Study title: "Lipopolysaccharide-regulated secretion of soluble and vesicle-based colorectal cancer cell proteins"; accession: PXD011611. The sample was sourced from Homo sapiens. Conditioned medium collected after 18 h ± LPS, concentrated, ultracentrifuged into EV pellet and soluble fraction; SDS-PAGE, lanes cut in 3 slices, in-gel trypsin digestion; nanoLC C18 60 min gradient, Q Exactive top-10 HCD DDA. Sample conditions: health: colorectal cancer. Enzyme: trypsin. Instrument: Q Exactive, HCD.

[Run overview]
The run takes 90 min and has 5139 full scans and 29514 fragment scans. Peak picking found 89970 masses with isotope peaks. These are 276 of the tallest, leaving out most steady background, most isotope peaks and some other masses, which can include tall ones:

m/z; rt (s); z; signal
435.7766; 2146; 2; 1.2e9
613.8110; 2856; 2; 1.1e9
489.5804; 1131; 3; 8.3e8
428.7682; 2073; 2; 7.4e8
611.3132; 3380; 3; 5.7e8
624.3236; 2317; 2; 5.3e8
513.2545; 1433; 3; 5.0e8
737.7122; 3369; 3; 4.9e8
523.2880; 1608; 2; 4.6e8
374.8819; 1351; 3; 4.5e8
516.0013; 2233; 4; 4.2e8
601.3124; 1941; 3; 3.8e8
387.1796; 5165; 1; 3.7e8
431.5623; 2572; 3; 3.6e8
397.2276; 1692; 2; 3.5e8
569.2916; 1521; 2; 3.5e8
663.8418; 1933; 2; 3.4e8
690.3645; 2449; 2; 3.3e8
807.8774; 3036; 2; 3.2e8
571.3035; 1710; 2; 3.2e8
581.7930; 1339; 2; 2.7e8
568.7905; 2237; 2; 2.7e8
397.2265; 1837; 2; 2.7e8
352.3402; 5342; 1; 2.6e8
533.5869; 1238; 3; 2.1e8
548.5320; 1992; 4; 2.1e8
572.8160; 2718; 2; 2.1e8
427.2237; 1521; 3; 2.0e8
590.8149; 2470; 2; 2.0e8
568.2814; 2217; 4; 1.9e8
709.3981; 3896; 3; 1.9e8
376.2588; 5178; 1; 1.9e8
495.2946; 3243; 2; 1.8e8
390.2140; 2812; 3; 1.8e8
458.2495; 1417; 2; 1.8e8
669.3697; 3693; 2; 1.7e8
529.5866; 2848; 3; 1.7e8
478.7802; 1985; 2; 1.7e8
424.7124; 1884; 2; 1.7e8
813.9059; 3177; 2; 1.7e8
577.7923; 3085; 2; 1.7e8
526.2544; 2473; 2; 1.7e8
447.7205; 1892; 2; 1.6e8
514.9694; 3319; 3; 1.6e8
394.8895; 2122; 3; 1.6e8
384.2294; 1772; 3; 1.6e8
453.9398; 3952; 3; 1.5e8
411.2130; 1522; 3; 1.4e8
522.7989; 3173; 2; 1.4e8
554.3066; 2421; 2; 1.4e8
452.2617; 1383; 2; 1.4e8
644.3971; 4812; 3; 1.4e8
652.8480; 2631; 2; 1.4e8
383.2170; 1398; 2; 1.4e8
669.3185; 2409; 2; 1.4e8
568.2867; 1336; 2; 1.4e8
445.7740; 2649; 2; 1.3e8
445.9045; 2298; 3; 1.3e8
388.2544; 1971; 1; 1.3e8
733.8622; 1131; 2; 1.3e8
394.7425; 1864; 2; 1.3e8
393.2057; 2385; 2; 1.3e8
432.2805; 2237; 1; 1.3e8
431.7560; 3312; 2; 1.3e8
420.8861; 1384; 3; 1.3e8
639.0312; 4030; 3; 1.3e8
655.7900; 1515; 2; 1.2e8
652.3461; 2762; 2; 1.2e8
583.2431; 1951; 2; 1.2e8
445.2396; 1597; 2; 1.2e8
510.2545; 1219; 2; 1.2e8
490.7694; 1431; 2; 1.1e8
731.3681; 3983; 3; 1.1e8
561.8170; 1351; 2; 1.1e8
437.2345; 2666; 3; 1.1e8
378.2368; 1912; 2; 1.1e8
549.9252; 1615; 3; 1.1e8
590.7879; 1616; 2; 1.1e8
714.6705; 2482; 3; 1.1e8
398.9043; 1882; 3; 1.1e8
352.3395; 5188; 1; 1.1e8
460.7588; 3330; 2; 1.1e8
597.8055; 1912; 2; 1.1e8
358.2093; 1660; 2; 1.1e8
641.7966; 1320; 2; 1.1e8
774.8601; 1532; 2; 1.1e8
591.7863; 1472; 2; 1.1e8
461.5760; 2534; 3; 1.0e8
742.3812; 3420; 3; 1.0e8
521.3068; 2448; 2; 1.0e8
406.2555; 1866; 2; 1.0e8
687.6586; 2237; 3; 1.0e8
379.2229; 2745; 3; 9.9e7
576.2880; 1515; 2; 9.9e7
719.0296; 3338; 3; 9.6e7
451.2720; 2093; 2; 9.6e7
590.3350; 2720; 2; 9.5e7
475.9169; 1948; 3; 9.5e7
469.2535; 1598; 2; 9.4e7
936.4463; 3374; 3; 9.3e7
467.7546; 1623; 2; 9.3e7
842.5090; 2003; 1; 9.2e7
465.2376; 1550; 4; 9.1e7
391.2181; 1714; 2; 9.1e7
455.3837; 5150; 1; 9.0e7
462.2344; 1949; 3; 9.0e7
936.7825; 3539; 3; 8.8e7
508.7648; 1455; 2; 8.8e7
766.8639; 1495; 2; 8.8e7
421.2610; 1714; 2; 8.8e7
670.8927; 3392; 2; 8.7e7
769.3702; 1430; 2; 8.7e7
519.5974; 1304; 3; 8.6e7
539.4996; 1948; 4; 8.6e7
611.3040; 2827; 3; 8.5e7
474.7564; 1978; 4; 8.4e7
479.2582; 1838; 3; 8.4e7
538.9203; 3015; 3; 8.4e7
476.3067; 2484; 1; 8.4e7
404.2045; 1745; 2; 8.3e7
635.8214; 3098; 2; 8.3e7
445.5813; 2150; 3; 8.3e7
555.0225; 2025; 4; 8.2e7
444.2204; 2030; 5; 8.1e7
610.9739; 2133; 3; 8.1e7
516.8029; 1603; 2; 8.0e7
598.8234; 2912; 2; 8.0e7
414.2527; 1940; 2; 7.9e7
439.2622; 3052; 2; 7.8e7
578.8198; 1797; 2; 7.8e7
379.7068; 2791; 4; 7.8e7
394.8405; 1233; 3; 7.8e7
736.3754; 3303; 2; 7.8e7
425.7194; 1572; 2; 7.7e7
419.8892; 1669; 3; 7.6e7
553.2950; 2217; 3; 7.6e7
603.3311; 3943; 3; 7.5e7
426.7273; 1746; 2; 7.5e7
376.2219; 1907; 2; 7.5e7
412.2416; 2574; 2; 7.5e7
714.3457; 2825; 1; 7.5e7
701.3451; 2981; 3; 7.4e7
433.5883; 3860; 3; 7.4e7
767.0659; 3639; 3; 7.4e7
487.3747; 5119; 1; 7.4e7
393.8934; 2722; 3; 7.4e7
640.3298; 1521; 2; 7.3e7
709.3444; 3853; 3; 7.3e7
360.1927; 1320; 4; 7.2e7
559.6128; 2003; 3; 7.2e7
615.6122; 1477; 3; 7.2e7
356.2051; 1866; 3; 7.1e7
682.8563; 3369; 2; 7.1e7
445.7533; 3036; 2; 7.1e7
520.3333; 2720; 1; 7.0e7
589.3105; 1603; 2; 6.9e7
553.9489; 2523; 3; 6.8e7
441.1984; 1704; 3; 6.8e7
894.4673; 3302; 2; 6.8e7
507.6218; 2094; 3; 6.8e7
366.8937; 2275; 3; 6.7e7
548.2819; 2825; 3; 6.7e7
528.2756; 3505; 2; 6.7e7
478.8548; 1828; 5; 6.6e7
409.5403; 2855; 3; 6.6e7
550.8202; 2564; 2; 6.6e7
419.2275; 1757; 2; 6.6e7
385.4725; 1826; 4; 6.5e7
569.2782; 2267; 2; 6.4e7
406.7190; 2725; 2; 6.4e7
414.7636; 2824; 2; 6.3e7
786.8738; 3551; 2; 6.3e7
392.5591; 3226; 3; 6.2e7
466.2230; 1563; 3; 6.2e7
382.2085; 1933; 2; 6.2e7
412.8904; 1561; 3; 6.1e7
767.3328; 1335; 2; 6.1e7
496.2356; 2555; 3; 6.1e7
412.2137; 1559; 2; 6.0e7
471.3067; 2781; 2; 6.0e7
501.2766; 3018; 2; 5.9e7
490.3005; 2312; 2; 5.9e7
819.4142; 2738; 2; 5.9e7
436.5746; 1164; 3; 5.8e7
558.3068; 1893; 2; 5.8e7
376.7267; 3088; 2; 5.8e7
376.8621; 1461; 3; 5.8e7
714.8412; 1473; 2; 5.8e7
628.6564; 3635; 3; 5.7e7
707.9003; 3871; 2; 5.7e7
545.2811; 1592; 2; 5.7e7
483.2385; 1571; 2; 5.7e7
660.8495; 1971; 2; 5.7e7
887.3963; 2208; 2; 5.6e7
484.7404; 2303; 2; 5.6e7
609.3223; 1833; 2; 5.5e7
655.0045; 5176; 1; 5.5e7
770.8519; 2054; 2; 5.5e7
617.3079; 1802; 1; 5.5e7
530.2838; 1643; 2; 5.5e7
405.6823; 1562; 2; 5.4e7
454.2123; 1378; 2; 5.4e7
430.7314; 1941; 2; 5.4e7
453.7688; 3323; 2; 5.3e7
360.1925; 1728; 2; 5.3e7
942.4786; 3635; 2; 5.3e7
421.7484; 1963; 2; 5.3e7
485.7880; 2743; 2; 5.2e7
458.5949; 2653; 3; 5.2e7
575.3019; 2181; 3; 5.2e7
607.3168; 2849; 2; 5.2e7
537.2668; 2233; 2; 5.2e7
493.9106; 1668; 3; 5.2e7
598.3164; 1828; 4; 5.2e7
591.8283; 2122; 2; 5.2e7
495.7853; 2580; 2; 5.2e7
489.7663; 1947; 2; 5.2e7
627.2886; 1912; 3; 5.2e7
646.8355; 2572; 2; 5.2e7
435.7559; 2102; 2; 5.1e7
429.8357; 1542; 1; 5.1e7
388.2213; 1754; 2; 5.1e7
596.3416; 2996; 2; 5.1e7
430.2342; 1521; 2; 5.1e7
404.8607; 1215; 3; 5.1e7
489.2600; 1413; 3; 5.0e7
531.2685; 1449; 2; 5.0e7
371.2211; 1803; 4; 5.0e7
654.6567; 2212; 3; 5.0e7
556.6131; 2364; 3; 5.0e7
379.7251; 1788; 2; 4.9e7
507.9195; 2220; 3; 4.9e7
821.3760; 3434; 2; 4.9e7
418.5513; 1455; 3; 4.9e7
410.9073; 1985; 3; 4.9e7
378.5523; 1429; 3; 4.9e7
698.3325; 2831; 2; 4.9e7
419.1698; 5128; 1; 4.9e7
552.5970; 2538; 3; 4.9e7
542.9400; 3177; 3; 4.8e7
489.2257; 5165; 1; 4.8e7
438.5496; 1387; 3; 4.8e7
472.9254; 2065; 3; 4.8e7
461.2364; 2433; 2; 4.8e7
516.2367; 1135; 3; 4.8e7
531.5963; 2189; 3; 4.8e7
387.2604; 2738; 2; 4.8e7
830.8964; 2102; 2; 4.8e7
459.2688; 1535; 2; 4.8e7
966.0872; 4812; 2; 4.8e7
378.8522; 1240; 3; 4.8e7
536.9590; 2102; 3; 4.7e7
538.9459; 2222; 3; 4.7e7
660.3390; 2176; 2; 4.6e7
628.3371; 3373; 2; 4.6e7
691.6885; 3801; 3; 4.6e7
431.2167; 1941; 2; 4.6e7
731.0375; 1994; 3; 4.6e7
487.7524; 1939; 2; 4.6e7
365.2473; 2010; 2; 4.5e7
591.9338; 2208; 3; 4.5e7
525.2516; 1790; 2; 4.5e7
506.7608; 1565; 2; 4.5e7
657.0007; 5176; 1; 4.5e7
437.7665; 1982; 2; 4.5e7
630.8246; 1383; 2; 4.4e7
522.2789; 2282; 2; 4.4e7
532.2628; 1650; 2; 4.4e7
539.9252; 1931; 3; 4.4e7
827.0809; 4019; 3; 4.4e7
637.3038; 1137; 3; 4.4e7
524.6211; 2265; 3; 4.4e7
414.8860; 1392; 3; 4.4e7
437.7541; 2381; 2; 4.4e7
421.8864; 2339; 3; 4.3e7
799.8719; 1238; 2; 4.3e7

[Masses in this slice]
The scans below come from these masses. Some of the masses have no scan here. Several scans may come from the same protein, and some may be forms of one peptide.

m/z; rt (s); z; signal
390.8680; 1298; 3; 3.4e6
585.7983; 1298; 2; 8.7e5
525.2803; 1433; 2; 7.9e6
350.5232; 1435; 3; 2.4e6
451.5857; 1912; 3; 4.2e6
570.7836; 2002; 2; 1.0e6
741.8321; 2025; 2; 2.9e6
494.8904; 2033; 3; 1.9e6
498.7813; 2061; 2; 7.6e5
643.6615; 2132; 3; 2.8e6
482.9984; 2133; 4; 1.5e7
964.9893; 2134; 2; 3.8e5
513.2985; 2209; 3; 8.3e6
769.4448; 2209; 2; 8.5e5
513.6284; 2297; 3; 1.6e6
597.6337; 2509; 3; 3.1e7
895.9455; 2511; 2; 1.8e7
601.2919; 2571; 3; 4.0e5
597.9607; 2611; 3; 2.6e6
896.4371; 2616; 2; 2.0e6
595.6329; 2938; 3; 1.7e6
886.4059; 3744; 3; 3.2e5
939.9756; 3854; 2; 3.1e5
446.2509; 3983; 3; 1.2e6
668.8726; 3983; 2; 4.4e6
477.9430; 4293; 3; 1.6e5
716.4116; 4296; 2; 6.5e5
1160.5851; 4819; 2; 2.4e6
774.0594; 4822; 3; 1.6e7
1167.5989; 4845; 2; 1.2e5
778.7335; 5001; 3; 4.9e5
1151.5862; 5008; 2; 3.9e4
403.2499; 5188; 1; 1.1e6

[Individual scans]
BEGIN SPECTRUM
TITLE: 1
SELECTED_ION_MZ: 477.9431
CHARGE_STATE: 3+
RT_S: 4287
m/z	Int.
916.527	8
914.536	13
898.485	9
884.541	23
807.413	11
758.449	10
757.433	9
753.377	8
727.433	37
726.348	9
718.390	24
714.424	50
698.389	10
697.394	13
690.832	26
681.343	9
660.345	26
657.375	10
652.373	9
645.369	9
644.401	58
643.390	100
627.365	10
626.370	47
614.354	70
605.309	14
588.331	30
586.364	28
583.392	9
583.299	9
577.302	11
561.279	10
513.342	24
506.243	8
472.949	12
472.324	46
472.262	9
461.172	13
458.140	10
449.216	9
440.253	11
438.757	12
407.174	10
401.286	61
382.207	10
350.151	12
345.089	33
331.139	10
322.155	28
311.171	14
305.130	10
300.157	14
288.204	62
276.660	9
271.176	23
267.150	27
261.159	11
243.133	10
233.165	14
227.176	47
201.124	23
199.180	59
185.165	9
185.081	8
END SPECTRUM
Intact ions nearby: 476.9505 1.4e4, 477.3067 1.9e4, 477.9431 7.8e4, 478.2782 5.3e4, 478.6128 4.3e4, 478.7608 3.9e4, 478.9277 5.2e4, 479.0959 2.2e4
Shortlist:
* WYVVGLAGNAILR, confident
Labelled peaks:
271.176  y2-NH3
288.204  y2
322.155  a2
350.151  b2
401.286  y3
449.216  b3
472.262  precursor-NH3^3
472.324  y4
586.364  y5
605.309  b5
626.370  y6-NH3
643.390  y6
697.394  y7-NH3
714.424  y7
718.390  b6
884.541  y9

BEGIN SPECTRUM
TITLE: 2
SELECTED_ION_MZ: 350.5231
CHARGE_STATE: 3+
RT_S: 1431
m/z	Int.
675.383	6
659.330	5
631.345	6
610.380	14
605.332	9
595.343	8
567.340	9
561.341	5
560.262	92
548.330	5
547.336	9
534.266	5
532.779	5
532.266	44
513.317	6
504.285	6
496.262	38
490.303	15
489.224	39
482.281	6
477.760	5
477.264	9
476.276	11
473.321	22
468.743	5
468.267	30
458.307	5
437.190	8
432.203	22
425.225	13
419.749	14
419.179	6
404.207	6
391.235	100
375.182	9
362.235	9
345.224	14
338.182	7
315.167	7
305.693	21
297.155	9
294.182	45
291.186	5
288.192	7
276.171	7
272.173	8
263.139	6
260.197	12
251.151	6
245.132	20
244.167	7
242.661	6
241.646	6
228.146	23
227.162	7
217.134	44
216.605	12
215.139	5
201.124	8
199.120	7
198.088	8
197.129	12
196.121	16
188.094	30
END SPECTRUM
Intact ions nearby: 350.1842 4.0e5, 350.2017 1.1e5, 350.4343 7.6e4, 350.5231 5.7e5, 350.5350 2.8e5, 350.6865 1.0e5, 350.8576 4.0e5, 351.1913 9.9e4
Shortlist:
* RAM[+15.9949]GGAVPFK, confident
Labelled peaks:
188.094  b3^2
196.121  y3^2
197.129  VP internal
216.605  b4^2
228.146  b2
276.171  y2-H2O
294.182  y2
375.182  b3
391.235  y3
404.207  a4
425.225  b5-CH4SO
432.203  b4
489.224  b5
490.303  y4
496.262  b6-CH4SO
532.266  a6
560.262  b6
561.341  y5
659.330  b7
675.383  y7

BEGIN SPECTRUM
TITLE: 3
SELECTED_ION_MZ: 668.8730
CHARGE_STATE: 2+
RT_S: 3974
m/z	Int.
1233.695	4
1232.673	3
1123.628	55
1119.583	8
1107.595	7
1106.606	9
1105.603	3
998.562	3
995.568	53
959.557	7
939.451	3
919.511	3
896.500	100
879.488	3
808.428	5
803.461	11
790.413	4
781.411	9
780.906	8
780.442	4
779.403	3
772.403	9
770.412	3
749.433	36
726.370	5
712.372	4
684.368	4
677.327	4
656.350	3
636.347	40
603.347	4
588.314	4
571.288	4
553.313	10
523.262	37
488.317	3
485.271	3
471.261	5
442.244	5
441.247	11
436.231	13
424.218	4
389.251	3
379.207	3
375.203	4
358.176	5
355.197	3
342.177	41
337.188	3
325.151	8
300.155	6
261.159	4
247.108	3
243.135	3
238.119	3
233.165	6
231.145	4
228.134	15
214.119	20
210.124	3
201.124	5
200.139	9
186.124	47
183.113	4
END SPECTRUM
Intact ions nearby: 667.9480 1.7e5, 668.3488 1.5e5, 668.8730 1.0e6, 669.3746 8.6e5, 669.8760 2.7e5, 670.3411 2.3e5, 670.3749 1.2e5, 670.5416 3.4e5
Shortlist:
* NVQVFLISGGFR, confident
Labelled peaks:
183.113  IS-H2O internal
186.124  a2
200.139  VQ-CO internal
201.124  IS internal
214.119  b2
228.134  VQ internal
233.165  FL-CO internal
261.159  FL internal
325.151  b3-NH3
342.177  b3
375.203  QVF internal
379.207  y3
424.218  b4-NH3
436.231  y4
441.247  b4
523.262  y5
553.313  y10-H2O^2
571.288  b5-NH3
588.314  b5
636.347  y6
684.368  b6-NH3
749.433  y7
896.500  y8
995.568  y9
1106.606  y10-NH3
1123.628  y10

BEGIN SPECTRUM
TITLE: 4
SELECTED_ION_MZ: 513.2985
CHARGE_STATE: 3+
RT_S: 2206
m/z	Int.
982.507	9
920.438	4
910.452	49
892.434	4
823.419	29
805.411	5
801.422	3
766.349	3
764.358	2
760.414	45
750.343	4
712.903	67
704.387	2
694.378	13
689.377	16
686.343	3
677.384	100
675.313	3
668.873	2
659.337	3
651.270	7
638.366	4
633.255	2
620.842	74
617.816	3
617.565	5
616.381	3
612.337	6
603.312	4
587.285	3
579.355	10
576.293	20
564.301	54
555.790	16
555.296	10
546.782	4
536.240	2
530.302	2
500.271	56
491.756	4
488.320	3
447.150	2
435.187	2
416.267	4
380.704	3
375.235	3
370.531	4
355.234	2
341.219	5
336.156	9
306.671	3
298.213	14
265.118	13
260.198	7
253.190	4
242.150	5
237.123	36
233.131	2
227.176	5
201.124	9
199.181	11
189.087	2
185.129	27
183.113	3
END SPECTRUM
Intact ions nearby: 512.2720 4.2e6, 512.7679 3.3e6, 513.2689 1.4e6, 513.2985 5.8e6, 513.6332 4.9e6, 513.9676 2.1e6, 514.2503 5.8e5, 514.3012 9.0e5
Shortlist:
* LALIQPSREQVQR, confident
Labelled peaks:
185.129  b2
199.181  LI-CO internal
227.176  LI internal
242.150  IQ internal
298.213  b3
355.234  LIQ internal
491.756  y8-NH3^2
500.271  y8^2
530.302  y4
555.296  y9-H2O^2
555.790  y9-NH3^2
564.301  y9^2
620.842  y10^2
668.873  y11-NH3^2
677.384  y11^2
704.387  y12-NH3^2
712.903  y12^2
982.507  y8-NH3
Likely interfering peptide: LSEDYGVLK (2+), giving b2 201.124, y2 260.198, y5 579.355, y6 694.378, y7 823.419, y8 910.452

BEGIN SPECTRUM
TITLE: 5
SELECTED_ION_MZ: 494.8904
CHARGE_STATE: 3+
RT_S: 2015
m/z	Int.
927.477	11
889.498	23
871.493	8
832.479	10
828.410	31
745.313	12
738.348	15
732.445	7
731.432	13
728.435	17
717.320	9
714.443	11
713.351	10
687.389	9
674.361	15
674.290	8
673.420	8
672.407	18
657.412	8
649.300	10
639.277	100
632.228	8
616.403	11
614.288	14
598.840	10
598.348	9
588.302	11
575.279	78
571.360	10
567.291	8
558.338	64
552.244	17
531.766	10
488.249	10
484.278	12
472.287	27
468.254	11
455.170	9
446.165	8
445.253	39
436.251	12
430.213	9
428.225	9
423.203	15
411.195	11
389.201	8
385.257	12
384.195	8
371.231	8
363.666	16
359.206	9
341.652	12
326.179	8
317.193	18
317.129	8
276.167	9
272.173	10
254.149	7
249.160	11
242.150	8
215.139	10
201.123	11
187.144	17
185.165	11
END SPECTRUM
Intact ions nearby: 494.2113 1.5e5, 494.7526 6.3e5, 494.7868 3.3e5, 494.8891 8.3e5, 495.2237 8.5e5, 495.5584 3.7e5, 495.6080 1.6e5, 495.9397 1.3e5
Shortlist:
* IC[+57.0215]GVEDAVSEM[+15.9949]TR, confident
Labelled peaks:
276.167  y2
359.206  y3-CH4SO
423.203  y3
430.213  b4
488.249  y4-CH4SO
552.244  y4
575.279  y5-CH4SO
639.277  y5
674.290  b6
717.320  a7
738.348  y6
745.313  b7

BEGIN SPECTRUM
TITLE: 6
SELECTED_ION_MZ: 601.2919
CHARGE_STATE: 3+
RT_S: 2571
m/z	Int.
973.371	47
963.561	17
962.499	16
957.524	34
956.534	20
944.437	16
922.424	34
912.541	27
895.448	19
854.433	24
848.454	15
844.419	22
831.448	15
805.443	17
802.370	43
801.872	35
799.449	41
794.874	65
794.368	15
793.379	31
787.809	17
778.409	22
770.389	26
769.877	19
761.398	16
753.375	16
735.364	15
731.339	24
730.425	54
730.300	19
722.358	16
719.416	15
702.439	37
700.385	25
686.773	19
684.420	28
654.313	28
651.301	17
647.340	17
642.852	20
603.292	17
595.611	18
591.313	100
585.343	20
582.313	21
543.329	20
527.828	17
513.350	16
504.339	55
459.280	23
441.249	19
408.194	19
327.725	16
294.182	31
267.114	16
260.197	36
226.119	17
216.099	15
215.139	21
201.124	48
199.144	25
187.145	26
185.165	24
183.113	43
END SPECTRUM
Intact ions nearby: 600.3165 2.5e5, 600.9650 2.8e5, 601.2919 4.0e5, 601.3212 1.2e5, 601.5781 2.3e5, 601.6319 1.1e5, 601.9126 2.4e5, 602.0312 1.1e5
Shortlist:
* VVSTNYN[+0.9840]QHAM[+15.9949]VFFK, doubtful
* VVSTNYNQ[+0.9840]HAM[+15.9949]VFFK, doubtful
The peaks do not settle the modification site.
Labelled peaks for the first candidate:
199.144  b2
294.182  y2
441.249  y3
595.611  precursor-NH3^3
651.301  y10^2
802.370  y13^2
831.448  y7-CH4SO
895.448  y7

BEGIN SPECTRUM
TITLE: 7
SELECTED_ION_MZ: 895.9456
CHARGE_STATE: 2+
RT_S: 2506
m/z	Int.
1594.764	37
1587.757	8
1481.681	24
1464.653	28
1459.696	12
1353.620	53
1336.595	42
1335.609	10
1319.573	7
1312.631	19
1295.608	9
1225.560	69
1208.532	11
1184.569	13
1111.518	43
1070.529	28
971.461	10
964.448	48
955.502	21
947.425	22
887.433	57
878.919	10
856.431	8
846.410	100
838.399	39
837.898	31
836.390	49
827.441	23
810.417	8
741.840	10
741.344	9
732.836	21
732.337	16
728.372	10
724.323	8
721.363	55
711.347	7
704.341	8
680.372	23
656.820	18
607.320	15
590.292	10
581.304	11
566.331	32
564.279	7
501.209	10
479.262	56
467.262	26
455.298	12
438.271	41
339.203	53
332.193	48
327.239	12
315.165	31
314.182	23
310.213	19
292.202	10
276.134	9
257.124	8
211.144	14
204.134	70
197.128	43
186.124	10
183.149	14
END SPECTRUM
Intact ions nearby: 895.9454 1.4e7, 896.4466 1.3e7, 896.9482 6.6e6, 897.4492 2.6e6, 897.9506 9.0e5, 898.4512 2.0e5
Shortlist:
* VPLQQNFQDNQFQGK, confident
Labelled peaks:
183.149  PL-CO internal
186.124  y2-H2O
197.128  b2
204.134  y2
211.144  PL internal
257.124  QQ internal
276.134  FQ internal
292.202  b3-H2O
310.213  b3
314.182  y3-H2O
315.165  y3-NH3
332.193  y3
339.203  PLQ internal
438.271  b4
467.262  PLQQ internal
479.262  y4
566.331  b5
581.304  PLQQN internal
590.292  y5-NH3
607.320  y5
680.372  b6
704.341  y6-NH3
721.363  y6
728.372  PLQQNF internal
732.337  y12-H2O^2
732.836  y12-NH3^2
741.344  y12^2
741.840  y12^2+i
810.417  b7-NH3
827.441  b7
836.390  y7
837.898  y14-NH3^2
838.399  y14-NH3^2+i
846.410  y14^2
887.433  precursor-NH3^2
947.425  y8-NH3
955.502  b8
964.448  y8
1070.529  b9
1111.518  y9
1184.569  b10
1208.532  y10-NH3
1225.560  y10
1295.608  b11-NH3
1312.631  b11
1335.609  y11-H2O
1336.595  y11-NH3
1353.620  y11
1459.696  b12
1464.653  y12-NH3
1481.681  y12
1587.757  b13
1594.764  y13

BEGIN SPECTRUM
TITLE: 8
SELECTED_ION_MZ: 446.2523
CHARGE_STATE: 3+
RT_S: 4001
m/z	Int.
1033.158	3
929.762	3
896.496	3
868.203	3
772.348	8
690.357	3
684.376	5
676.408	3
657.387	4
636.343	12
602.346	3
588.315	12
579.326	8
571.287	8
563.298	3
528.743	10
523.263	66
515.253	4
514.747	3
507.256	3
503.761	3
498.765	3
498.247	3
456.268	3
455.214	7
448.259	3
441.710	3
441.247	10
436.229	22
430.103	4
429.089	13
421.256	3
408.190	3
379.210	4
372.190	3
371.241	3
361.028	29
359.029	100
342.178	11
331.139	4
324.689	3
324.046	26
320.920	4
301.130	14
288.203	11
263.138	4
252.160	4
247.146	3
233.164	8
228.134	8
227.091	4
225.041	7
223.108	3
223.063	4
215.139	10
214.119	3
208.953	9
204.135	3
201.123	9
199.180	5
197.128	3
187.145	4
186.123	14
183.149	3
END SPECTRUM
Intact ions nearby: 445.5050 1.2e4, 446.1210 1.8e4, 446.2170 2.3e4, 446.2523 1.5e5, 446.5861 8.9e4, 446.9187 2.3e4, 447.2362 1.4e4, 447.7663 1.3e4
Same neutral mass as scan 3, at another charge and at about the same time. Shared peaks include scan 3's b3, b4, b5, y3, y4, y5, y6 and y8.
Shortlist:
* NVQVFLISGGFR, confident
Labelled peaks:
186.123  a2
214.119  b2
342.178  b3
379.210  y3
436.229  y4
441.247  b4
523.263  y5
571.287  b5-NH3
588.315  b5
636.343  y6
684.376  b6-NH3
896.496  y8

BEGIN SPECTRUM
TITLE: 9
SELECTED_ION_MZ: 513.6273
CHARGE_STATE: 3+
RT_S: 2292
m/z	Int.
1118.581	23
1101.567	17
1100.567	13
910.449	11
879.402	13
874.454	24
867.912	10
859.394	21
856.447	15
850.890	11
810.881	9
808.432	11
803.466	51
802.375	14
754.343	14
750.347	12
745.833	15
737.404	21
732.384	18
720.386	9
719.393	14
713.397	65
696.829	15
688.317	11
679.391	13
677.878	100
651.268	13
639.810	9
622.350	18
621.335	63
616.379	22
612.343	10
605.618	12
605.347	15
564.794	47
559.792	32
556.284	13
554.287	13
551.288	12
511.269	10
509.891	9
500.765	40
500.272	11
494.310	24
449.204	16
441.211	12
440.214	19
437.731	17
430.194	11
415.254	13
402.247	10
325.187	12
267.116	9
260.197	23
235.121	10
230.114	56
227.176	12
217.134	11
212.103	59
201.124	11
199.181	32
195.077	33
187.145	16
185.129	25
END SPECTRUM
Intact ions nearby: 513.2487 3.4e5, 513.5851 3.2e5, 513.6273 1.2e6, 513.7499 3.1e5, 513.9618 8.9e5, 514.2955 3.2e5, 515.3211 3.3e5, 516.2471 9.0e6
Relative to scan 4, this peptide measures about 0.99 Da heavier. Recurring here: scan 4's b2. Moved by the same mass, divided by the ion's charge: that scan's y8^2 to 500.765, y9^2 to 564.794, y10^2 to 621.335, y11^2 to 677.878, y12^2 to 713.397.
Shortlist:
* LALIQPSREQ[+0.9840]VQR, leaning
* LALIQ[+0.9840]PSREQVQR, doubtful
* LALIQPSREQVQ[+0.9840]R, doubtful
The peaks do not settle the modification site.
Labelled peaks for the first candidate:
185.129  b2
402.247  y3
500.765  y8^2
556.284  y9-NH3^2
564.794  y9^2
621.335  y10^2
677.878  y11^2
713.397  y12^2

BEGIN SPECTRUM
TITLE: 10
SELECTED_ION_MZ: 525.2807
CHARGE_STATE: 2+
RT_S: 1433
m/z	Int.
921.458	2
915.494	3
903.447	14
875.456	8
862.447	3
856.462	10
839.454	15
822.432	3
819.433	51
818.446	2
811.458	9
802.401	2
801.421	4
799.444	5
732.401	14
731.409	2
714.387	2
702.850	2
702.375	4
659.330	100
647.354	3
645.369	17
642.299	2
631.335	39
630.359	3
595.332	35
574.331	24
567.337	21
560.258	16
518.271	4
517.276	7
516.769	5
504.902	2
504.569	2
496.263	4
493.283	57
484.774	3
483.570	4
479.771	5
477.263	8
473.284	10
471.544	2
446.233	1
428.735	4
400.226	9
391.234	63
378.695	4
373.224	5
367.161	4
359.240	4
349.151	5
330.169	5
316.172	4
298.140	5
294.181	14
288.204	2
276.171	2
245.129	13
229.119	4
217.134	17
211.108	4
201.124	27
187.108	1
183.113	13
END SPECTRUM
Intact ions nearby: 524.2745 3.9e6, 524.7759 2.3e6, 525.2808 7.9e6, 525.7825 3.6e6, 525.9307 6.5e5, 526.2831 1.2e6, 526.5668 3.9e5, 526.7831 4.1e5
The same neutral mass as scan 2, in a different charge state and at about the same time. Recurring here: that scan's b6, b7, y2 and y3.
Shortlist:
* RAM[+15.9949]GGAVPFK, confident
Labelled peaks:
276.171  y2-H2O
294.181  y2
330.169  b7^2
373.224  y3-H2O
378.695  b8^2
391.234  y3
493.283  precursor-CH4SO^2
496.263  b6-CH4SO
516.769  precursor-NH3^2
560.258  b6
595.332  b7-CH4SO
631.335  a7
642.299  b7-NH3
659.330  b7
839.454  b9-CH4SO
875.456  a9
903.447  b9

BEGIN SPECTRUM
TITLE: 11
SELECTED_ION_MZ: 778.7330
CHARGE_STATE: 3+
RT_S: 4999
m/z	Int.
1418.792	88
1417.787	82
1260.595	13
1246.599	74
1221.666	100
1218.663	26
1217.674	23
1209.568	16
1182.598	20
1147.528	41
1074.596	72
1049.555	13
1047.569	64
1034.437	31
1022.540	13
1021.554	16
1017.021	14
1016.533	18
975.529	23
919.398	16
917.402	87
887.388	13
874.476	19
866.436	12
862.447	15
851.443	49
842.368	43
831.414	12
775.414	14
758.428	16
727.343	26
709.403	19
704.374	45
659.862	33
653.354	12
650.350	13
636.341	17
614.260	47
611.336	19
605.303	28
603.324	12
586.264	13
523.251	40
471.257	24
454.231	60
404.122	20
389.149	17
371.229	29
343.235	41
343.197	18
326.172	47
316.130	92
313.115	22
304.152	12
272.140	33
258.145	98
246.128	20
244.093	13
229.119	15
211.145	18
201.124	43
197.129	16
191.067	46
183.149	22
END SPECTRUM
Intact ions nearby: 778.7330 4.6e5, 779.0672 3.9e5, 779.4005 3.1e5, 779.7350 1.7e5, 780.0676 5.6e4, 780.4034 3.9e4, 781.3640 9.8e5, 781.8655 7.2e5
Shortlist:
* SLGLPE[+14.0157]NHIVFPVPIDQC[+57.0215]IDG, leaning
Labelled peaks:
191.067  y2
201.124  b2
258.145  b3
304.152  y3
326.172  PID internal
343.235  a4
371.229  b4
389.149  C[+57.0215]ID internal
404.122  DQC[+57.0215] internal
454.231  PIDQ internal
605.303  PE[+14.0157]NHI internal
611.336  b6
614.260  PIDQC[+57.0215] internal
650.350  PVPIDQ internal
659.862  b12^2
704.374  PE[+14.0157]NHIV internal
709.403  b13^2
727.343  PIDQC[+57.0215]I internal
862.447  b8
917.402  y8
975.529  b9
1074.596  b10
1221.666  b11
1260.595  y11
1417.787  b13
1418.792  b13+i

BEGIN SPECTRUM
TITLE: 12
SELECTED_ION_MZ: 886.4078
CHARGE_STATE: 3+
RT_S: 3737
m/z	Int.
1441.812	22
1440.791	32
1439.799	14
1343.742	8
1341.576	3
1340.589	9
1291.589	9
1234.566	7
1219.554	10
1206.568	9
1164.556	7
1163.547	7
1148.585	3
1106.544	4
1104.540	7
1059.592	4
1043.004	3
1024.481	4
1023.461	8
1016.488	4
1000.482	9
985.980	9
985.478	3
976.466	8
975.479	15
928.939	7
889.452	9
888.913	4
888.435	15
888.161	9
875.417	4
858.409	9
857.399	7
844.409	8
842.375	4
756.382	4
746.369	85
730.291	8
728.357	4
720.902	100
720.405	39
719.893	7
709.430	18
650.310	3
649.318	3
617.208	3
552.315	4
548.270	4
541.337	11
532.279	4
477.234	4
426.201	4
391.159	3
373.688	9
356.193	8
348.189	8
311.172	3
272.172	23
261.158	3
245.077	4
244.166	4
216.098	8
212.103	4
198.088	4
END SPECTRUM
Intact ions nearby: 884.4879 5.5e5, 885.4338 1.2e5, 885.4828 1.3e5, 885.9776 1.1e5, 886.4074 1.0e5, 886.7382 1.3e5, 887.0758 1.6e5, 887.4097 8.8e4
Shortlist:
* LKFYFN[+0.9840]GEYAGFDETQPTAESGGK, fairly confident
Labelled peaks:
261.158  y3
348.189  y4
373.688  y8^2
477.234  y5
548.270  y6
552.315  b4
649.318  y7
728.357  y8-H2O
746.369  y8
857.399  y9-NH3
975.479  y10
1000.482  b8
1163.547  b9
1164.556  b9+i
1219.554  y12
1234.566  b10
1291.589  b11

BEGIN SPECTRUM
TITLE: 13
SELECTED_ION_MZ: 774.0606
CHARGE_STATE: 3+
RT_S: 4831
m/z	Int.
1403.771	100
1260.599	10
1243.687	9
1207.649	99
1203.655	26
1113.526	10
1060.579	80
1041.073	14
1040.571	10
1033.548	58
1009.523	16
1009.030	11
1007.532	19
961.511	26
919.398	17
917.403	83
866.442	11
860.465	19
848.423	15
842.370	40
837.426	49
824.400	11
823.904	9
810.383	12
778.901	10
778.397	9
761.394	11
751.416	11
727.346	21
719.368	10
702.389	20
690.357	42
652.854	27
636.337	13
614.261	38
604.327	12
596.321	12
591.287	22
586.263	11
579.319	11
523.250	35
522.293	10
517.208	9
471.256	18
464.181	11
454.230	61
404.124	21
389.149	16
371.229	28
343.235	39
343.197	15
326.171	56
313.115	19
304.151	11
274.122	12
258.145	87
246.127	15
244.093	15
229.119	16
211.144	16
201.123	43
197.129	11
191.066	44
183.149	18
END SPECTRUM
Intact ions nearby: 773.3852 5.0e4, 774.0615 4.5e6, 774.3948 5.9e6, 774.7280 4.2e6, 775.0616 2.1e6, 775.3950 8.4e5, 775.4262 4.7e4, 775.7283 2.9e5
Shortlist:
* SLGLPENHIVFPVPIDQC[+57.0215]IDG, confident
Labelled peaks:
183.149  LP-CO internal
191.066  y2
197.129  PV internal
201.123  b2
211.144  LP internal
229.119  ID internal
244.093  EN internal
246.127  C[+57.0215]I-CO internal
258.145  b3
274.122  C[+57.0215]I internal
304.151  y3
326.171  PID internal
343.235  a4
371.229  b4
389.149  C[+57.0215]ID internal
404.124  DQC[+57.0215] internal
454.230  LPEN internal
464.181  y4
517.208  IDQC[+57.0215] internal
522.293  PVPID internal
579.319  b6-H2O
591.287  PENHI internal
604.327  b11^2
614.261  PIDQC[+57.0215] internal
652.854  b12^2
690.357  PENHIV internal
702.389  b13^2
727.346  PIDQC[+57.0215]I internal
848.423  b8
917.403  y8
961.511  b9
1060.579  b10
1113.526  y10
1207.649  b11
1260.599  y11
1403.771  b13

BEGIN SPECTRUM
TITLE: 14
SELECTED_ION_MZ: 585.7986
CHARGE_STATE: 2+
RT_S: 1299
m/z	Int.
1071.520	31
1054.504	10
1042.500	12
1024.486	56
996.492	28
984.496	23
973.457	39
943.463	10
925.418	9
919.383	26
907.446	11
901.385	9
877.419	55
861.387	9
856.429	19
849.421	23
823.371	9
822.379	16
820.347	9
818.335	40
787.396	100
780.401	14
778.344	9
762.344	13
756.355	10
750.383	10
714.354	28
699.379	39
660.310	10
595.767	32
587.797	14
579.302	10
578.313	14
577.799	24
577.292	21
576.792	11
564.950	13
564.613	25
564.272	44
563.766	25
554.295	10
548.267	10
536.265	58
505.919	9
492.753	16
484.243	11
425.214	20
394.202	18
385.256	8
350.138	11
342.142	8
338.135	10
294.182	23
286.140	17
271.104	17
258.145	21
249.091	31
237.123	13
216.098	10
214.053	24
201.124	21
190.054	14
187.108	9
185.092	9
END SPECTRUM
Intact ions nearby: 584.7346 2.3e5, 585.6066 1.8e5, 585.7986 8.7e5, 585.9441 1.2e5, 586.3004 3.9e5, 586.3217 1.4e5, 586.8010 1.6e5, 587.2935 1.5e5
Shortlist:
* VSQNREYFK, confident
Labelled peaks:
187.108  b2
294.182  y2
492.753  y7^2
536.265  y8^2
576.792  precursor-H2O^2
577.292  precursor-NH3^2
577.799  precursor-NH3^2+i
714.354  b6
849.421  a7
856.429  y6
877.419  b7
984.496  y7
996.492  a8
1024.486  b8
1054.504  y8-NH3
1071.520  y8

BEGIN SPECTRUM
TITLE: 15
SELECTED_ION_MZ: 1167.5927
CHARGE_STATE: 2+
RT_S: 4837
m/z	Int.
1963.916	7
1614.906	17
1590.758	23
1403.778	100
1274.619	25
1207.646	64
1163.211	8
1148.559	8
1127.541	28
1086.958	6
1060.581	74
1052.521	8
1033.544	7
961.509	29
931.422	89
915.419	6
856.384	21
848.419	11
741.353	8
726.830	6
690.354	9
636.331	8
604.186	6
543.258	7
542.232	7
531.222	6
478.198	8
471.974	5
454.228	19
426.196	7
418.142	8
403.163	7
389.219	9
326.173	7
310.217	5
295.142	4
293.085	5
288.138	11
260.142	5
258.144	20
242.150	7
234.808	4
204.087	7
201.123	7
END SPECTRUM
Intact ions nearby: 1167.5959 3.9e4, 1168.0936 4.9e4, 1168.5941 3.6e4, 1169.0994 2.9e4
Shortlist: none found

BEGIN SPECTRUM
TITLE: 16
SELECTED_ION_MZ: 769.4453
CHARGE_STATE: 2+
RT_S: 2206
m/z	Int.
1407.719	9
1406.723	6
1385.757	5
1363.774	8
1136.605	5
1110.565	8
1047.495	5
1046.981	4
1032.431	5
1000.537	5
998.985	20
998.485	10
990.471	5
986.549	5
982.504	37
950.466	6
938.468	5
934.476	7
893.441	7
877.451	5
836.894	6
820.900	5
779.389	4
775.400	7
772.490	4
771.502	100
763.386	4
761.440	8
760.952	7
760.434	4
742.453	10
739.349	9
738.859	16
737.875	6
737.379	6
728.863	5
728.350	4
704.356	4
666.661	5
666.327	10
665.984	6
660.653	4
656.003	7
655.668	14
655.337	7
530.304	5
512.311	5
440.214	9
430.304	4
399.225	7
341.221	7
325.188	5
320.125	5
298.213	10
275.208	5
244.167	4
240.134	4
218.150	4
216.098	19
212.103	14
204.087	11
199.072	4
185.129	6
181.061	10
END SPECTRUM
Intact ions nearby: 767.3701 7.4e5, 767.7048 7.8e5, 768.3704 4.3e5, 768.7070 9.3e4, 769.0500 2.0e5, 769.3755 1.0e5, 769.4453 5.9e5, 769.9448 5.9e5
Same neutral mass as scan 4, at another charge and at about the same time. Shared peaks include scan 4's b2, b3 and y4.
Shortlist:
* LALIQPSREQVQR, fairly confident
Labelled peaks:
185.129  b2
298.213  b3
399.225  y6-H2O^2
530.304  y4
760.434  precursor-H2O^2
982.504  y8-NH3
1110.565  y9-NH3
1363.774  b12

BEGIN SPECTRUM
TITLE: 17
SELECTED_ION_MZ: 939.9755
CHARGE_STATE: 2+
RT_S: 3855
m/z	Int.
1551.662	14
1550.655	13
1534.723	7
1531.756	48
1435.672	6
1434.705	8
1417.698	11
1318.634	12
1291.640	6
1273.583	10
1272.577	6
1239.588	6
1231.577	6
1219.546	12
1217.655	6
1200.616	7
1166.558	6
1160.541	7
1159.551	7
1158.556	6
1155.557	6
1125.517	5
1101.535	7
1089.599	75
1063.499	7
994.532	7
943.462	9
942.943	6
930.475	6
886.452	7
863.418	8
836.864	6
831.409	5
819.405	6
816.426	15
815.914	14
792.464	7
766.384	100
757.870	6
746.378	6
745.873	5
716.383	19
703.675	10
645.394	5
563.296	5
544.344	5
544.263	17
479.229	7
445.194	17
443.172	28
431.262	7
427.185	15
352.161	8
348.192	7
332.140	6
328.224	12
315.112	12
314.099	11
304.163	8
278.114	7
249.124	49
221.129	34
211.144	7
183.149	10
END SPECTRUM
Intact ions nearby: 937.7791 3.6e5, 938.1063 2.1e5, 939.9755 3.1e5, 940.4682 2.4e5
Shortlist:
* TFVPGC[+57.0215]QPGE[+14.0157]FTLGNIK, fairly confident
Labelled peaks:
221.129  a2
249.124  b2
315.112  PGC[+57.0215] internal
348.192  b3
431.262  y4
443.172  PGC[+57.0215]Q internal
544.344  y5
645.394  y6
757.870  y14-NH3^2
766.384  y14^2
792.464  y7
815.914  y15^2
1089.599  y10
1217.655  y11
1434.705  y13
1531.756  y14

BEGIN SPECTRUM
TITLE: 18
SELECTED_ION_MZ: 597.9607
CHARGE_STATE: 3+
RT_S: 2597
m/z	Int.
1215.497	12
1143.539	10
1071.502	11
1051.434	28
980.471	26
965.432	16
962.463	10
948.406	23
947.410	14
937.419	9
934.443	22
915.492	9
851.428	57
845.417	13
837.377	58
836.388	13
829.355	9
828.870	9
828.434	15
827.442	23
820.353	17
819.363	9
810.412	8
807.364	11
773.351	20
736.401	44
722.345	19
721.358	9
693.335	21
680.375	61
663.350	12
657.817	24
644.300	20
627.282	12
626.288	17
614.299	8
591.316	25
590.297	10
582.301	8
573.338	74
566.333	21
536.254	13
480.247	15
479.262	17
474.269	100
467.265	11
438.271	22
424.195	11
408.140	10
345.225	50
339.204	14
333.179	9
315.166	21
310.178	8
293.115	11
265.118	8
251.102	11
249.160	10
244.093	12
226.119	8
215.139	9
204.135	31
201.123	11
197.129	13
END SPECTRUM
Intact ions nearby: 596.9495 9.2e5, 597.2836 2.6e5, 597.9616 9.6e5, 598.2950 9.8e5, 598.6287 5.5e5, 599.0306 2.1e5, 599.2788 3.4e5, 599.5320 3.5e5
Compared with scan 7, the neutral mass is about 0.98 Da heavier. The peaks in common include scan 7's b2, b4, b5, b6, b7 and y2. Moved by the same mass: that scan's y3 to 333.179, y4 to 480.247, y6 to 722.345, y7 to 837.377, y8 to 965.432.
Shortlist:
* VPLQQNFQDNQFQ[+0.9840]GK, fairly confident
* VPLQQNFQDNQ[+0.9840]FQGK, doubtful
* VPLQQNFQDN[+0.9840]QFQGK, doubtful
The peaks do not settle the modification site.
Labelled peaks for the first candidate:
197.129  b2
204.135  y2
315.166  y3-H2O
333.179  y3
339.204  PLQ internal
438.271  b4
467.265  PLQQ internal
480.247  y4
566.333  b5
663.350  b6-NH3
680.375  b6
722.345  y6
810.412  b7-NH3
819.363  y7-H2O
820.353  y7-NH3
827.442  b7
837.377  y7
948.406  y8-NH3
965.432  y8

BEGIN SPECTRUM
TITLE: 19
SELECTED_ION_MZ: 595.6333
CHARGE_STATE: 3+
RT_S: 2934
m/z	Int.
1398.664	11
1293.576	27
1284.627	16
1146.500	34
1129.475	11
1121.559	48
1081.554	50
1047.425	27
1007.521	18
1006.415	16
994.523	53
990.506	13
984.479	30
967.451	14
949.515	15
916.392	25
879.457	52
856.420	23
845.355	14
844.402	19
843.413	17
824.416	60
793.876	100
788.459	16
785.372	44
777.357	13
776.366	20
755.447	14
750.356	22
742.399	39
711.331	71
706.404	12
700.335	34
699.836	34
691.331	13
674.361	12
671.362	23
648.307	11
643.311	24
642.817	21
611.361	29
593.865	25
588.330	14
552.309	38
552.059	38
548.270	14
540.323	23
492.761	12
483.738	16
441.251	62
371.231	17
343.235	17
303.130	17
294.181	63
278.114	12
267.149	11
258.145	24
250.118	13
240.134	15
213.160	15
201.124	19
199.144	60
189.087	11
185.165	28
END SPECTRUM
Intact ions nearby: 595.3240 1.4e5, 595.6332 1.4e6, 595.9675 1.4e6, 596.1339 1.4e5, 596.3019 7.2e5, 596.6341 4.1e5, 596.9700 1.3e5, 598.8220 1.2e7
Shortlist:
* VVSTNYNQHAMVFFK, confident
Labelled peaks:
199.144  b2
294.181  y2
303.130  STN internal
441.251  y3
540.323  y4
642.817  y10^2
671.362  y5
691.331  y11-NH3^2
699.836  y11^2
700.335  y11^2+i
742.399  y6
750.356  y12^2
785.372  y13-NH3^2
793.876  y13^2
843.413  y14^2
879.457  y7
1007.521  y8
1121.559  y9
1284.627  y10
1398.664  y11

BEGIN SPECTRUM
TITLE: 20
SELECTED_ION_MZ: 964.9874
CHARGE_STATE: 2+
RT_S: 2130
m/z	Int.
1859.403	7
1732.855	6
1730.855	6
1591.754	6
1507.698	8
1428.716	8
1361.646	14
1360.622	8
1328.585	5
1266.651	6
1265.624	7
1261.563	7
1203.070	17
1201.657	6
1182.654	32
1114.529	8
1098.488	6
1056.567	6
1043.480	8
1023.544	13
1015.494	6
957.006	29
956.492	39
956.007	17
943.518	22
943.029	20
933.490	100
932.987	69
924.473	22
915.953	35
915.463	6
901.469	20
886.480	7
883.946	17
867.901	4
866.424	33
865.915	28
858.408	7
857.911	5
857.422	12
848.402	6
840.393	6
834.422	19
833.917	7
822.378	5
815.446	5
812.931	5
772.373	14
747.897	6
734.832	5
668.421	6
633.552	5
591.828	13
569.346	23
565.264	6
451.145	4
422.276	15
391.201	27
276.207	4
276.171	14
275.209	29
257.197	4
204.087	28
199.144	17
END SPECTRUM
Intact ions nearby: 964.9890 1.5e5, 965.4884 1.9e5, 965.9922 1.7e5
Compared with scan 19, the neutral mass is about 144.08 Da heavier. The peaks in common include scan 19's b2. Moved by the same mass: scan 19's y5 to 815.446 (y6 here), y6 to 886.480 (y7 here), y7 to 1023.544 (y8 here), y9 to 1265.624 (y10 here), y10 to 1428.716 (y11 here).
Shortlist:
* VVSTNYNQHAM[+15.9949]VFFKK, confident
Labelled peaks:
199.144  b2
257.197  y2-H2O
275.209  y2
422.276  y3
569.346  y4
668.421  y5
815.446  y6
833.917  y14-CH4SO^2
857.422  y14-NH3^2
865.915  y14^2
866.424  y14^2+i
886.480  y7
915.463  y15^2
932.987  precursor-CH4SO^2
933.490  precursor-CH4SO^2+i
956.492  precursor-NH3^2
1015.494  a9
1023.544  y8
1043.480  b9
1114.529  b10
1261.563  b11
1265.624  y10
1360.622  b12
1428.716  y11
1507.698  b13
1730.855  y14

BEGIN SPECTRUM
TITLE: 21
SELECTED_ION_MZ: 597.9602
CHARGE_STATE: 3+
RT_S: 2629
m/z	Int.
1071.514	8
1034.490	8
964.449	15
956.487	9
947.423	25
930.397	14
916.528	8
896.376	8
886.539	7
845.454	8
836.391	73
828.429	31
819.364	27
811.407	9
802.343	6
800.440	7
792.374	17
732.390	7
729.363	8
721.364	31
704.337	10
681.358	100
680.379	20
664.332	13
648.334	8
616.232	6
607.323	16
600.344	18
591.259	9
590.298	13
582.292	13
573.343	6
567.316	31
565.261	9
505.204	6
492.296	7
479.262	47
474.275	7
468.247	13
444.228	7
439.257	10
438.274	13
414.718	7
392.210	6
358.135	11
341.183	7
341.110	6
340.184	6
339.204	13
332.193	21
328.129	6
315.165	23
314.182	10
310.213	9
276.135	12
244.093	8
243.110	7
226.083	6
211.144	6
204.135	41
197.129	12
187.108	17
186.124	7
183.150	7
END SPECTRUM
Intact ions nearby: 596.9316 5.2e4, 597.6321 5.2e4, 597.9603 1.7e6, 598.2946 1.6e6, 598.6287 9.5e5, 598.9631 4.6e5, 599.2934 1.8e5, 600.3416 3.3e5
Compared with scan 7, this peptide measures about 0.98 Da heavier. The peaks in common include scan 7's b3, y2, y3, y4, y5, y6, y7 and y8. Moved by the same mass: that scan's b4 to 439.257, b5 to 567.316, b6 to 681.358, b7 to 828.429, b8 to 956.487.
Shortlist:
* VPLQ[+0.9840]QNFQDNQFQGK, leaning
* VPLQQ[+0.9840]NFQDNQFQGK, doubtful
The peaks do not settle the modification site.
Labelled peaks for the first candidate:
183.150  PL-CO internal
186.124  y2-H2O
187.108  y2-NH3
197.129  b2
204.135  y2
211.144  PL internal
243.110  QN internal
244.093  QD internal
276.135  FQ internal
310.213  b3
314.182  y3-H2O
315.165  y3-NH3
332.193  y3
358.135  QDN internal
439.257  b4
468.247  PLQ[+0.9840]Q internal
479.262  y4
505.204  NFQD internal
567.316  b5
582.292  PLQ[+0.9840]QN internal
590.298  y5-NH3
607.323  y5
664.332  b6-NH3
681.358  b6
704.337  y6-NH3
721.364  y6
729.363  PLQ[+0.9840]QNF internal
811.407  b7-NH3
819.364  y7-NH3
828.429  b7
836.391  y7
947.423  y8-NH3
956.487  b8
964.449  y8
1071.514  b9

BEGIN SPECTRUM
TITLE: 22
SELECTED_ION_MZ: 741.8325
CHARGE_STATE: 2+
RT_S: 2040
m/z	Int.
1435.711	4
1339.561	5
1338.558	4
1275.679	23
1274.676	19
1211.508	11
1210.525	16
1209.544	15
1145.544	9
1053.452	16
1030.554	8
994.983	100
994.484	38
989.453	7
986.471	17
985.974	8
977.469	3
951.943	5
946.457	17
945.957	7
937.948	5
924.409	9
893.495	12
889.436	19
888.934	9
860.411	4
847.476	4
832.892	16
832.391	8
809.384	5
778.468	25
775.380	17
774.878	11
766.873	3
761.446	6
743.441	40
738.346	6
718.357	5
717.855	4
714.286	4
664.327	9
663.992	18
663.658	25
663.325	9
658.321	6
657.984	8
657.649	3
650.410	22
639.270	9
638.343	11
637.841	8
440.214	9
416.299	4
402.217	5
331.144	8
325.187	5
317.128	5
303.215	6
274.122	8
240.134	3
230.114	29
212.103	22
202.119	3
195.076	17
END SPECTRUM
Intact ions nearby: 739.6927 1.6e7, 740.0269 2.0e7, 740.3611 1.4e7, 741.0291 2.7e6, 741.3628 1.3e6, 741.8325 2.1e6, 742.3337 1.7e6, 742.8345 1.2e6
Shortlist:
* IC[+57.0215]GVEDAVSEM[+15.9949]TR, fairly confident
Labelled peaks:
274.122  b2
331.144  b3
738.346  y6
809.384  y7
860.411  y8-CH4SO
924.409  y8
989.453  y9-CH4SO
1053.452  y9
1145.544  y11-CH4SO
1209.544  y11

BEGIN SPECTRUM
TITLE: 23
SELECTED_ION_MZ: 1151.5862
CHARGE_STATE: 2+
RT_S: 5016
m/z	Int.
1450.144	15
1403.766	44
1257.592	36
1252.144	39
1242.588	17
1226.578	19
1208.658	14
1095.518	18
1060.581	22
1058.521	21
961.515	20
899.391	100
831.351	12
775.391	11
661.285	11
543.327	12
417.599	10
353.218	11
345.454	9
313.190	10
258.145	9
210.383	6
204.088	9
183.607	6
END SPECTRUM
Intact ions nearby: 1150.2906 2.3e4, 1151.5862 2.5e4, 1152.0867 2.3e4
Shortlist:
* SLGLPENHIVFPVPID[-18.0106]QC[+57.0215]IDG, doubtful
* SLGLPENHIVFPVPIDQC[+57.0215]ID[-18.0106]G, doubtful
The peaks do not settle the modification site.
Labelled peaks for the first candidate:
258.145  b3
353.218  b4-H2O
899.391  y8
961.515  b9
1060.581  b10
1095.518  y10
1242.588  y11
1403.766  b13

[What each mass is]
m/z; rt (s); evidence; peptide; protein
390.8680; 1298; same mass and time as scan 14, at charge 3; VSQNREYFK; LCN2
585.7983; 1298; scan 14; VSQNREYFK; LCN2
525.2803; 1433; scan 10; RAM[+15.9949]GGAVPFK; PSPH
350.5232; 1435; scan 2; RAM[+15.9949]GGAVPFK; PSPH
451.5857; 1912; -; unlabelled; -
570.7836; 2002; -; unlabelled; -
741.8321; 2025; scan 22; IC[+57.0215]GVEDAVSEM[+15.9949]TR; PSPH
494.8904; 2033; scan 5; IC[+57.0215]GVEDAVSEM[+15.9949]TR; PSPH
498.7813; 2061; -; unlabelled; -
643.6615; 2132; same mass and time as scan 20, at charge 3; VVSTNYNQHAM[+15.9949]VFFKK; LCN2
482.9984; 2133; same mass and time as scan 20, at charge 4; VVSTNYNQHAM[+15.9949]VFFKK; LCN2
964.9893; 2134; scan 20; VVSTNYNQHAM[+15.9949]VFFKK; LCN2
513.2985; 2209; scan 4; LALIQPSREQVQR; PSPH
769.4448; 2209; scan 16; LALIQPSREQVQR; PSPH
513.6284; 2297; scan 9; LALIQPSREQ[+0.9840]VQR (site uncertain); PSPH
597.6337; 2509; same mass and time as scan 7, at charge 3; VPLQQNFQDNQFQGK; LCN2
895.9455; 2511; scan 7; VPLQQNFQDNQFQGK; LCN2
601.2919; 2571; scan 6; VVSTNYN[+0.9840]QHAM[+15.9949]VFFK (only a guess); LCN2, if the peptide is right
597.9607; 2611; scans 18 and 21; VPLQQNFQDNQFQ[+0.9840]GK (site uncertain); LCN2
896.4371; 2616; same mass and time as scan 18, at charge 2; VPLQQNFQDNQFQ[+0.9840]GK (site uncertain); LCN2
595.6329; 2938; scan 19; VVSTNYNQHAMVFFK; LCN2
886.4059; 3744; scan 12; LKFYFN[+0.9840]GEYAGFDETQPTAESGGK; PSPH
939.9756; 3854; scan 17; TFVPGC[+57.0215]QPGE[+14.0157]FTLGNIK; LCN2
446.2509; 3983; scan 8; NVQVFLISGGFR; PSPH
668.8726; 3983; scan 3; NVQVFLISGGFR; PSPH
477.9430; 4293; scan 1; WYVVGLAGNAILR; LCN2
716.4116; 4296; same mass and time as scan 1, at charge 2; WYVVGLAGNAILR; LCN2
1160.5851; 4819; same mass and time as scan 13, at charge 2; SLGLPENHIVFPVPIDQC[+57.0215]IDG; LCN2
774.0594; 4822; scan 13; SLGLPENHIVFPVPIDQC[+57.0215]IDG; LCN2
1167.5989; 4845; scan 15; unlabelled; -
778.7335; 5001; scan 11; SLGLPE[+14.0157]NHIVFPVPIDQC[+57.0215]IDG (uncertain); LCN2, if the peptide is right
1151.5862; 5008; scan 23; SLGLPENHIVFPVPID[-18.0106]QC[+57.0215]IDG (only a guess); LCN2, if the peptide is right
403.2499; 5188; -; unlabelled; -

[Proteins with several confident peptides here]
- Scans 1, 7, 13, 14, 17, 18, 19, 20 and 21: 7 peptides of Neutrophil gelatinase-associated lipocalin (LCN2, P80188). These scans cover residues 36-63, 102-118, 130-154 and 178-198 of its 198 residues. Scans 6, 11 and 23 may belong here too.
- Scans 2, 3, 4, 5, 8, 9, 10, 12, 16 and 22: 5 peptides of Phosphoserine phosphatase (PSPH, P78330). These scans cover residues 37-59, 66-78, 102-113 and 135-158 of its 225 residues.